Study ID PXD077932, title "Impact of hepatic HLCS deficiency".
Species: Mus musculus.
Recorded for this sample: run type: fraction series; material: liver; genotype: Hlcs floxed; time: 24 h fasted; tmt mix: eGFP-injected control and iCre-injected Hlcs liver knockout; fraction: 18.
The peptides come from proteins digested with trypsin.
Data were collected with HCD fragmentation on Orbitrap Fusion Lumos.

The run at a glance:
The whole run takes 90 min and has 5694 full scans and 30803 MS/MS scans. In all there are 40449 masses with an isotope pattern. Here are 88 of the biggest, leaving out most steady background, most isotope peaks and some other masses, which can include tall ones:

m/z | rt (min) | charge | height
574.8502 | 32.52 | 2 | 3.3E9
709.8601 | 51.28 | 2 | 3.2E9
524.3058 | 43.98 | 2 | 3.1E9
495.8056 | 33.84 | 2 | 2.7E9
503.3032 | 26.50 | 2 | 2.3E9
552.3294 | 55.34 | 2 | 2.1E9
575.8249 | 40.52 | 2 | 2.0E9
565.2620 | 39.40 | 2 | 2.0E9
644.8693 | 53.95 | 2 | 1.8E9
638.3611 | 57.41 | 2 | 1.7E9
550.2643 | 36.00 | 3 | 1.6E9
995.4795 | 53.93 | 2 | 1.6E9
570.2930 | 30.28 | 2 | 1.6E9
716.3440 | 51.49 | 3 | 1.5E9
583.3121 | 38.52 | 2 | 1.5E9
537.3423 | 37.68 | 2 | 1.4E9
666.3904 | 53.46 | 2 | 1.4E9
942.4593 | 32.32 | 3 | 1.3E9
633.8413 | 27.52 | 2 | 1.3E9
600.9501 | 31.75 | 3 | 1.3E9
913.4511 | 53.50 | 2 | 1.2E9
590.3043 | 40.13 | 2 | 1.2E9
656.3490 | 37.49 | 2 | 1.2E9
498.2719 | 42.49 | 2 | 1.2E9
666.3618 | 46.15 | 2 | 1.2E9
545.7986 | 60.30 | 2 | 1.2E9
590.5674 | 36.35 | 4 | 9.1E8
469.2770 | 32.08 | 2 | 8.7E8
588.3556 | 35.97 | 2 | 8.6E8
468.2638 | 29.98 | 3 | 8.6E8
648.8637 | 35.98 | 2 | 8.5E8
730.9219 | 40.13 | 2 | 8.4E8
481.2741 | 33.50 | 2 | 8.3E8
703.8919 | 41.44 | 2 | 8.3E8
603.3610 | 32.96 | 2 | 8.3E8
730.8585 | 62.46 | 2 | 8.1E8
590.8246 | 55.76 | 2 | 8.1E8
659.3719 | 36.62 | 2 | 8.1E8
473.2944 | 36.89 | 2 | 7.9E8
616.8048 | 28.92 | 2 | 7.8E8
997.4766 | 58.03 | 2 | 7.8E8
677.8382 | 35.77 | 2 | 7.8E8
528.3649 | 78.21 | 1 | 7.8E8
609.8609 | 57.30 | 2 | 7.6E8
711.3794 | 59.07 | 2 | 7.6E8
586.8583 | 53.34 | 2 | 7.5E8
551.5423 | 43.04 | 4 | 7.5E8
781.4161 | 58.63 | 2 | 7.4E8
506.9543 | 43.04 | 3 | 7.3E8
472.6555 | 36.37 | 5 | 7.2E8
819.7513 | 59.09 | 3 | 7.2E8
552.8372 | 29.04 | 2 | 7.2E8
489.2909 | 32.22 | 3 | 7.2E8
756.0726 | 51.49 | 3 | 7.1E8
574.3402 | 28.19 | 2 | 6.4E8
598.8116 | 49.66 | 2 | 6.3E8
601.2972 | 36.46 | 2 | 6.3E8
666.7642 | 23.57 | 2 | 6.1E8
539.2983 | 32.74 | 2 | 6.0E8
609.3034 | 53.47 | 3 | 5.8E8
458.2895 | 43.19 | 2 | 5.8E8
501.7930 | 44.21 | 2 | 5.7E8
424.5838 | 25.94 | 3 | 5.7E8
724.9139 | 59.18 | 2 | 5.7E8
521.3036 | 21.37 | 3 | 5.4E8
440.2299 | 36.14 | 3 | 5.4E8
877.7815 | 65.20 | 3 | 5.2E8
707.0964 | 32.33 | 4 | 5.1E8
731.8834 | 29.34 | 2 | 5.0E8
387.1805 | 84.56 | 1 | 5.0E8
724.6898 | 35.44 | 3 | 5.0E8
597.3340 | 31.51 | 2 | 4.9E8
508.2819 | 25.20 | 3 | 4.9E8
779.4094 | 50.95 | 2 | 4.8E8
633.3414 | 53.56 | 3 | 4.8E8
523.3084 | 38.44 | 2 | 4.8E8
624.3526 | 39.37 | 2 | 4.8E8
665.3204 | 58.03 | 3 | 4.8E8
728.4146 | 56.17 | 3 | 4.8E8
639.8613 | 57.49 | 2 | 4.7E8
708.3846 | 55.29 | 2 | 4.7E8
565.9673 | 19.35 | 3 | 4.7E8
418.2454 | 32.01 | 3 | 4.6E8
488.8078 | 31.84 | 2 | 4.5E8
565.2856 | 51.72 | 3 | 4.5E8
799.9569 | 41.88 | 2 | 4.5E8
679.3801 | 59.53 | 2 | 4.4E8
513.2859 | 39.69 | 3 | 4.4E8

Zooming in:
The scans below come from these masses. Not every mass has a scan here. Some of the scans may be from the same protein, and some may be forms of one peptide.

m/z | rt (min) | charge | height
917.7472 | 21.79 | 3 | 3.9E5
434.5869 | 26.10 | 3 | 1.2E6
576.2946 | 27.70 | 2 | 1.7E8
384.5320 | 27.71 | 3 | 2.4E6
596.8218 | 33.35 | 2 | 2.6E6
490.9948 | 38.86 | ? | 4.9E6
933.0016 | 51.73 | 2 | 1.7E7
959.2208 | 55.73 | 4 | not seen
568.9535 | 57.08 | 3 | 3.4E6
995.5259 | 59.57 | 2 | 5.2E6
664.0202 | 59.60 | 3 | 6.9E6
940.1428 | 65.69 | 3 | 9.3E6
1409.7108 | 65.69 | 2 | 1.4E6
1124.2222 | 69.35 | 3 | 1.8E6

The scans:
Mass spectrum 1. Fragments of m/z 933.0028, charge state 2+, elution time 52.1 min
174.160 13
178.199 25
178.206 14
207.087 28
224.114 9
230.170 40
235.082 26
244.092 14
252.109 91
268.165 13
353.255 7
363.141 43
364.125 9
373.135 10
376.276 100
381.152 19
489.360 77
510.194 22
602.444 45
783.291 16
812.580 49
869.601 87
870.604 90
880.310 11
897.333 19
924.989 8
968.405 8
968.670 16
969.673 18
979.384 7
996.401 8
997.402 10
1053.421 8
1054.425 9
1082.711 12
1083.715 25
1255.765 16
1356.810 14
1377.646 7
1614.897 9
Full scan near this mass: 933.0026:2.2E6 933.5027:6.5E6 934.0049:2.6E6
Explained peaks:
y1 +K[TMT6plex]	376.28
y2 +I	489.36
y3 +I	602.44
y5 +PL	812.58
y6 +G	869.60
y7 +V	968.67
y8 +N	1082.71
b2 +HN	252.11
b3 +E	381.15
b4 +E	510.19
b7 +TGD	783.29
b8 +N	897.33
b9 +V	996.40
b10 +G	1053.42
b2-NH3	235.08
b3-H2O	363.14
b3-NH3	364.13
b8-NH3	880.31
b9-NH3	979.38
a2	224.11
a9	968.41
NE internal	244.09
GPL internal	268.17
NEE internal	373.14
cleaved tag	230.17
y6 iso1	870.60
y7 iso1	969.67
b10 iso1	1054.43
Rank 1: HNEETGDNVGPLIIK[TMT6plex]
Probability correct: 0.99
From: CDGSH iron-sulfur domain-containing protein 1 (Cisd1, Q91WS0)

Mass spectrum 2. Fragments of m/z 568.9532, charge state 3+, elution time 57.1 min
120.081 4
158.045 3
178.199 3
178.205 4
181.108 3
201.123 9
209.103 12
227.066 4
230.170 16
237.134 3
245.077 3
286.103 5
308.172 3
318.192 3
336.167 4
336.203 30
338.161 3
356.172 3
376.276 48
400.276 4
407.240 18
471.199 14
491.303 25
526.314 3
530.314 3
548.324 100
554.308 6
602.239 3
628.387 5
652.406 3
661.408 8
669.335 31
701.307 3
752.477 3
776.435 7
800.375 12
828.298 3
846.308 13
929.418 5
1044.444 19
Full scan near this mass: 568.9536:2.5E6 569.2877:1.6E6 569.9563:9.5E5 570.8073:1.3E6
Explained peaks:
y1 +K[TMT6plex]	376.28
y2 +D	491.30
y3 +G	548.32
y4 +L	661.41
y5 +D	776.44
b3 +VVH	336.20
b4 +A	407.24
b5 +F	554.31
b6 +D	669.34
b7 +M	800.38
b8 +E	929.42
b9 +D	1044.44
y3-H2O	530.31
b3-H2O	318.19
a5	526.31
HA-CO internal	181.11
HA internal	209.10
ED-H2O internal	227.07
VH internal	237.13
ED internal	245.08
VHA internal	308.17
HAF internal	356.17
HAFD internal	471.20
imm F	120.08
cleaved tag	230.17
Rank 1: VVHAFDMEDLGDK[TMT6plex]
Probability correct: 0.99
From: CDGSH iron-sulfur domain-containing protein 1 (Cisd1, Q91WS0)

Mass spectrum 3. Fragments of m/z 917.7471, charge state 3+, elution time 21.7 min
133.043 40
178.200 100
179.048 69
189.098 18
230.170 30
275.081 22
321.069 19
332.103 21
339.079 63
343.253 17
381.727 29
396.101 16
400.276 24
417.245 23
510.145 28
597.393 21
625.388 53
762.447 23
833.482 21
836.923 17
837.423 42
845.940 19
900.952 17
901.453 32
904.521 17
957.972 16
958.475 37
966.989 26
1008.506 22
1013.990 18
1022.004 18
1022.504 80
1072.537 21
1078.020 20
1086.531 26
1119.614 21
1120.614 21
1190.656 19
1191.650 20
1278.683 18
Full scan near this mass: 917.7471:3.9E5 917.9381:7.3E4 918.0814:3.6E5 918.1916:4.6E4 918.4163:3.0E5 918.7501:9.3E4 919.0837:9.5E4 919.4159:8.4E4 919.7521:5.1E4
Explained peaks:
y1 +C[Carbamidomethyl]	179.05
y2 +C[Carbamidomethyl]	339.08
y3 +G	396.10
y5 +GG	510.15
b1 +[TMT6plex]-I	343.25
b2 +G	400.28
b4 +PQ	625.39
b5 +H	762.45
b5++	381.73
b6 +A	833.48
b6++	417.25
b7 +A	904.52
b9 +TN	1119.61
b10 +A	1190.66
b15++	836.92
b16++ +Q	900.95
b18++ +GG	957.97
b19++ +Q	1022.00
y2-H2O	321.07
a4	597.39
GGC[Carbamidomethyl] internal	275.08
GGGC[Carbamidomethyl] internal	332.10
imm C(cam)	133.04
cleaved tag	230.17
b16++ iso1	901.45
b18++ iso1	958.48
b9 iso1	1120.61
b10 iso1	1191.65
Rank 1: [TMT6plex]-IGPQHAATNASHGSNQGGQQAGGGC[Carbamidomethyl]C[Carbamidomethyl]
Probability correct: 0.99
From: Ras-related protein Rab-2A (Rab2a, P53994)

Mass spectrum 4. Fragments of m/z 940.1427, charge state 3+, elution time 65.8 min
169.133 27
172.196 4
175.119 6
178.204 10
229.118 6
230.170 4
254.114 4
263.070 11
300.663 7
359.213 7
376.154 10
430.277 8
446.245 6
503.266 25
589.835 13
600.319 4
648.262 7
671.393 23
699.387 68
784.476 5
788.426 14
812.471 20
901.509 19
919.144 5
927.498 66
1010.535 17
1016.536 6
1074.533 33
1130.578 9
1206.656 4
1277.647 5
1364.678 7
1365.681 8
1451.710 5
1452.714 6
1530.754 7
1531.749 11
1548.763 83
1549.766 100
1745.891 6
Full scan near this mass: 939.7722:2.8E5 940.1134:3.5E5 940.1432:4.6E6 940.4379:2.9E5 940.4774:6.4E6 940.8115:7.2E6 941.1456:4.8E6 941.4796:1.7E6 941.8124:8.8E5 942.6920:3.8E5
Explained peaks:
y1 +R	175.12
y4 +AAL	430.28
y7 +TQE	788.43
y8 +I	901.51
y9 +D	1016.54
y10 +N	1130.58
y11 +F	1277.65
y12 +S	1364.68
y13 +S	1451.71
y14 +P	1548.76
b1 +[TMT6plex]-E	359.21
b2 +S	446.25
b3 +G	503.27
b4 +P	600.32
b5 +V	699.39
b6 +L	812.47
b7 +D	927.50
b8 +M[Oxidation]	1074.53
y14-H2O	1530.75
y14-NH3	1531.75
b8-CH4SO	1010.54
b10-CH4SO	1206.66
a5	671.39
a6	784.48
LD internal	229.12
DM[Oxidation] internal	263.07
LDM[Oxidation] internal	376.15
PSSFND internal	648.26
cleaved tag	230.17
y12 iso1	1365.68
y13 iso1	1452.71
y14 iso1	1549.77
Rank 1: [TMT6plex]-ESGPVLDM[Oxidation]PVPSSFNDITQEAALR
Probability correct: 0.99
From: Beta-glucuronidase (Gusb, P12265)

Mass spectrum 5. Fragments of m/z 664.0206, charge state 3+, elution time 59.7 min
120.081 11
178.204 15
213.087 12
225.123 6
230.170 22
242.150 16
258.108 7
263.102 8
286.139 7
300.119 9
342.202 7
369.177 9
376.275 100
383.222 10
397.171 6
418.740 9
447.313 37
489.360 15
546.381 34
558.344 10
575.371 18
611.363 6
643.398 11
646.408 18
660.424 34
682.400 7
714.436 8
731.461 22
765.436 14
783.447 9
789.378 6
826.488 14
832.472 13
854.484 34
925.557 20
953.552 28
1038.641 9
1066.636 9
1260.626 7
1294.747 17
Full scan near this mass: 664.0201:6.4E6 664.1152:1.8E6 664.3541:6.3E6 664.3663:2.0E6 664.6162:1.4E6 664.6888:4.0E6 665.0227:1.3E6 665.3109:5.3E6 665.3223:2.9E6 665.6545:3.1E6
Explained peaks:
y1 +K[TMT6plex]	376.28
y2 +I	489.36
y3 +G	546.38
y4 +N	660.42
y5 +A	731.46
b2 +IQ	242.15
b7	789.38
y4-NH3	643.40
y5-NH3	714.44
b2-NH3	225.12
QE internal	258.11
FD internal	263.10
EGV internal	286.14
imm F	120.08
cleaved tag	230.17
Rank 1: IQEGVFDINNEANGIK[TMT6plex]
Probability correct: 0.90
From: Ras-related protein Rab-2A (Rab2a, P53994)

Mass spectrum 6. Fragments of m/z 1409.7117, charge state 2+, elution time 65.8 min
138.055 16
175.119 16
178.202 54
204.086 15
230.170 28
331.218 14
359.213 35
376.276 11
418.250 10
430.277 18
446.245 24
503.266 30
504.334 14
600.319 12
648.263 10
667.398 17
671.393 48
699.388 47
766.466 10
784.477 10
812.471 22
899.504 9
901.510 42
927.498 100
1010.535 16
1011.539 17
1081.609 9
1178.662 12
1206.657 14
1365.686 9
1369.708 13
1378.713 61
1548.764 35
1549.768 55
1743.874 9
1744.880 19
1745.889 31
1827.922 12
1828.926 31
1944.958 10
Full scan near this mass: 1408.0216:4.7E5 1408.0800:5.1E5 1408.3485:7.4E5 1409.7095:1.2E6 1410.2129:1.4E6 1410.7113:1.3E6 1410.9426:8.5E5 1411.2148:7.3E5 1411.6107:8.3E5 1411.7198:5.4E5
The same neutral mass as scan 4, in a different charge state and at about the same time. Recurring here: scan 4's b4, b5, b6, b7, y1, y4, y8 and y14.
Explained peaks:
y1 +R	175.12
y4 +AAL	430.28
y8	901.51
y14	1548.76
y16 +PV	1744.88
b1 +[TMT6plex]-E	359.21
b2 +S	446.25
b3 +G	503.27
b4 +P	600.32
b5 +V	699.39
b6 +L	812.47
b7 +D	927.50
y17-CH4SO	1827.92
b8-CH4SO	1010.54
b10-CH4SO	1206.66
a1	331.22
a2	418.25
a5	671.39
a6	784.48
a7	899.50
PSSFND internal	648.26
cleaved tag	230.17
b8-CH4SO iso1	1011.54
y14 iso1	1549.77
y16 iso1	1745.89
Rank 1: [TMT6plex]-ESGPVLDM[Oxidation]PVPSSFNDITQEAALR
Probability correct: 0.99
From: Beta-glucuronidase (Gusb, P12265)

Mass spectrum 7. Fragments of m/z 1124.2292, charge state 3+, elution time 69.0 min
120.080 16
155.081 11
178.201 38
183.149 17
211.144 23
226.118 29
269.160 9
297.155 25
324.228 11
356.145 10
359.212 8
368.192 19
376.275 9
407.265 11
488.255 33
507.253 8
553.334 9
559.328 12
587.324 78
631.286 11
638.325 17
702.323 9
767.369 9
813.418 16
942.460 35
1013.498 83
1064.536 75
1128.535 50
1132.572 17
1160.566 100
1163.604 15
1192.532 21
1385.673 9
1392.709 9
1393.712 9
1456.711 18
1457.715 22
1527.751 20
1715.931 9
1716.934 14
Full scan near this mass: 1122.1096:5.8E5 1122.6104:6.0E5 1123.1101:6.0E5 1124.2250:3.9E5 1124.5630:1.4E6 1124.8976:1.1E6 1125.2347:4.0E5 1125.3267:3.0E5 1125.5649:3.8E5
Explained peaks:
y10	1192.53
b1 +[TMT6plex]-E	359.21
b2 +E	488.26
b3 +V	587.32
b5 +PE	813.42
b6 +E	942.46
b7 +A	1013.50
b8 +F	1160.57
b11 +PGA	1385.67
b12 +A	1456.71
b13 +A	1527.75
y5-CH4SO	631.29
y6-CH4SO	702.32
y10-CH4SO	1128.54
a3	559.33
a8	1132.57
PG internal	155.08
PL-CO internal	183.15
PL internal	211.14
PGA internal	226.12
PGAA internal	297.16
PLL internal	324.23
PEE internal	356.15
PGAAA internal	368.19
PLLTQ internal	553.33
imm F	120.08
b12 iso1	1457.72
Rank 1: [TMT6plex]-EEVPEEAFPGAAAPLLTQVPTVEAPEM[Oxidation]M[Oxidation]R
Probability correct: 0.90
From: Bcl-2-like protein 13 (Bcl2l13, P59017)

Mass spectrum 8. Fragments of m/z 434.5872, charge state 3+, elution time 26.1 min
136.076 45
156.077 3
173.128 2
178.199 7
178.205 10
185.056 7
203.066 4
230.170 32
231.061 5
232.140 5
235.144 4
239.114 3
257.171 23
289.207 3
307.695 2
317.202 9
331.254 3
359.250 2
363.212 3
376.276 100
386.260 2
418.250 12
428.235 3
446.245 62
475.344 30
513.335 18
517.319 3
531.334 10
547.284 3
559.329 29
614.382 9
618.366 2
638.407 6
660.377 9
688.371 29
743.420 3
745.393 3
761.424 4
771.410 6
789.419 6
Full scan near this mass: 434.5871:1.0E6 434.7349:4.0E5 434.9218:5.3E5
Explained peaks:
y1 +K[TMT6plex]	376.28
y2 +H	513.34
y2++	257.17
y3 +T	614.38
y3++	307.70
y4 +E	743.42
b1 +[TMT6plex]-S	317.20
b2 +E	446.25
b3 +I	559.33
b4 +E	688.37
b5 +T	789.42
y1-NH3	359.25
y4-H2O++	363.21
b2-H2O	428.24
b5-H2O	771.41
a1	289.21
a2	418.25
a3	531.33
a4	660.38
a5	761.42
TH internal	239.11
cleaved tag	230.17
Rank 1: [TMT6plex]-SEIETHK[TMT6plex]
Probability correct: 0.99
From: Interferon-induced very large GTPase 1 (Gvin1, Q80SU7)

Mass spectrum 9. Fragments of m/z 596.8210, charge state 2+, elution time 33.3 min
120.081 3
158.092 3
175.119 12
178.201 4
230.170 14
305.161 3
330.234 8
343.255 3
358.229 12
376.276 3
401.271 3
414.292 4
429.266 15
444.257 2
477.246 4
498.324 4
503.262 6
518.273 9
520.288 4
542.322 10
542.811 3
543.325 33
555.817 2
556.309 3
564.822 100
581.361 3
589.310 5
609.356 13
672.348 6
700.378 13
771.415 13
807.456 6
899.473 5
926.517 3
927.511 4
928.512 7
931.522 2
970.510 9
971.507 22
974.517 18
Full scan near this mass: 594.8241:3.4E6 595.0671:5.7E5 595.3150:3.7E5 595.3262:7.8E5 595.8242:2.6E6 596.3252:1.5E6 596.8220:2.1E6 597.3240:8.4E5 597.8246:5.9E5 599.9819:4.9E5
Explained peaks:
y1 +R	175.12
y4 +PTF	520.29
b1 +[TMT6plex]-Q	358.23
b2 +A	429.27
y1-NH3	158.09
y2-NH3	305.16
y4-NH3	503.26
y6-CH4SO	700.38
y7-CH4SO	771.42
b4-CH4SO	609.36
b6-CH4SO	807.46
a1	330.23
a2	401.27
a3	498.32
p-CH4SO++	564.82
imm F	120.08
cleaved tag	230.17
Rank 1: [TMT6plex]-QAPM[Oxidation]PTFR
Probability correct: 0.99
From: Acyl-CoA 6-desaturase (Fads2, Q9Z0R9)

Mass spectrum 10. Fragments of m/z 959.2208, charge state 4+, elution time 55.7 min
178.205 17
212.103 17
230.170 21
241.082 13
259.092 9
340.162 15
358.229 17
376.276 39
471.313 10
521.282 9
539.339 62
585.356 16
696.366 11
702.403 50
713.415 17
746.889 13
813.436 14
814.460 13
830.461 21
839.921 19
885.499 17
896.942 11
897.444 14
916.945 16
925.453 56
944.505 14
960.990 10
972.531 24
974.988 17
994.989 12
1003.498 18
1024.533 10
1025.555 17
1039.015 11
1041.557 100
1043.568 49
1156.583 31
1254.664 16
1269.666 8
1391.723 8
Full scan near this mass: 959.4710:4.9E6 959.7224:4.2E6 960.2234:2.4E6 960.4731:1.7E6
Explained peaks:
y1 +K[TMT6plex]	376.28
y2 +Y	539.34
y3 +Y	702.40
y4 +Q	830.46
y5 +N	944.51
y6 +P	1041.56
y6++	521.28
y7 +D	1156.58
y8 +L	1269.67
b1 +[TMT6plex]-Q	358.23
b2 +L	471.31
b3 +N	585.36
b4 +Q	713.42
b5 +T	814.46
b6 +A	885.50
b7 +S	972.53
b8 +A	1043.57
b10 +PN	1254.66
b11 +H	1391.72
b11++	696.37
b12++ +T	746.89
b14++ +AD	839.92
b15++ +N	896.94
b16++ +G	925.45
b17++ +V	974.99
b18++ +G	1003.50
b19++ +A	1039.02
y4-NH3	813.44
y6-NH3	1024.53
b8-H2O	1025.56
b16-NH3++	916.95
b18-NH3++	994.99
PN internal	212.10
EE-H2O internal	241.08
EE internal	259.09
PNQ internal	340.16
cleaved tag	230.17
b15++ iso1	897.44
Rank 1: [TMT6plex]-QLNQTASAPNHTADNGVGAEEETLDPNQYYK[TMT6plex]
Probability correct: 0.99
From: Lysine--tRNA ligase (Kars1, Q99MN1)

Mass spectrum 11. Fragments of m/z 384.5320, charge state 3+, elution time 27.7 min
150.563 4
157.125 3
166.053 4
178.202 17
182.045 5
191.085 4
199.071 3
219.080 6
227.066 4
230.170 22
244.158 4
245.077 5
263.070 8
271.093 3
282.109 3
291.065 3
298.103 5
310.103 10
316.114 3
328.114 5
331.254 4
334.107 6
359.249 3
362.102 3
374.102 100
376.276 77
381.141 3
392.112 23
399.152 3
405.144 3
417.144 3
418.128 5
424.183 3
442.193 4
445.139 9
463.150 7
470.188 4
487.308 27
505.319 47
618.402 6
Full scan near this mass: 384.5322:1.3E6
Explained peaks:
y1 +K[TMT6plex]	376.28
y2 +E	505.32
y3 +L	618.40
b2 +ED	245.08
b3 +M[Oxidation]	392.11
b4 +A	463.15
y1-NH3	359.25
y2-H2O	487.31
y2-H2O++	244.16
b2-H2O	227.07
b3-CH4SO	328.11
b3-H2O	374.10
b4-CH4SO	399.15
b4-H2O	445.14
b5-CH4SO	470.19
M[Oxidation]A-CO internal	191.09
M[Oxidation]A internal	219.08
DM[Oxidation] internal	263.07
DM[Oxidation]A internal	334.11
DM[Oxidation]AA internal	405.14
cleaved tag	230.17
Rank 1: EDM[Oxidation]AALEK[TMT6plex]
Probability correct: 0.99
From: Tubulin alpha-1A chain (Tuba1a, P68369) (or a close relative)

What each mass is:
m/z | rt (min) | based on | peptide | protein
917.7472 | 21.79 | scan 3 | [TMT6plex]-IGPQHAATNASHGSNQGGQQAGGGC[Carbamidomethyl]C[Carbamidomethyl] | Rab2a
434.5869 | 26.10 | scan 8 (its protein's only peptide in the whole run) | [TMT6plex]-SEIETHK[TMT6plex] | Gvin1 (rests on one peptide)
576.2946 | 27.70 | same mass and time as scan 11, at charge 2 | EDM[Oxidation]AALEK[TMT6plex] | Tuba1a (or a close relative)
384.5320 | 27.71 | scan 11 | EDM[Oxidation]AALEK[TMT6plex] | Tuba1a (or a close relative)
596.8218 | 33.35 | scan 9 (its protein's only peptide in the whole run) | [TMT6plex]-QAPM[Oxidation]PTFR | Fads2 (rests on one peptide)
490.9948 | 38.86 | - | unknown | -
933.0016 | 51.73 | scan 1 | HNEETGDNVGPLIIK[TMT6plex] | Cisd1
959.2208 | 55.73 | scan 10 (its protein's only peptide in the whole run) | [TMT6plex]-QLNQTASAPNHTADNGVGAEEETLDPNQYYK[TMT6plex] | Kars1 (rests on one peptide)
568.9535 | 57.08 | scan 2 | VVHAFDMEDLGDK[TMT6plex] | Cisd1
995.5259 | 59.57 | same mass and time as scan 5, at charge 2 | IQEGVFDINNEANGIK[TMT6plex] | Rab2a
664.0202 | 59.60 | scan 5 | IQEGVFDINNEANGIK[TMT6plex] | Rab2a
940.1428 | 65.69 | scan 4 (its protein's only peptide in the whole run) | [TMT6plex]-ESGPVLDM[Oxidation]PVPSSFNDITQEAALR | Gusb (rests on one peptide)
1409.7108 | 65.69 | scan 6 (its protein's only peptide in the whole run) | [TMT6plex]-ESGPVLDM[Oxidation]PVPSSFNDITQEAALR | Gusb (rests on one peptide)
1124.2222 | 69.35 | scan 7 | [TMT6plex]-EEVPEEAFPGAAAPLLTQVPTVEAPEM[Oxidation]M[Oxidation]R | Bcl2l13

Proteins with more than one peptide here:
- Scans 1 and 2: 2 peptides of CDGSH iron-sulfur domain-containing protein 1 (Cisd1, Q91WS0). These scans cover residues 56-68 and 90-104 of its 108 residues.
- Scans 3 and 5: 2 peptides of Ras-related protein Rab-2A (Rab2a, P53994). These scans cover residues 171-212 of its 212 residues.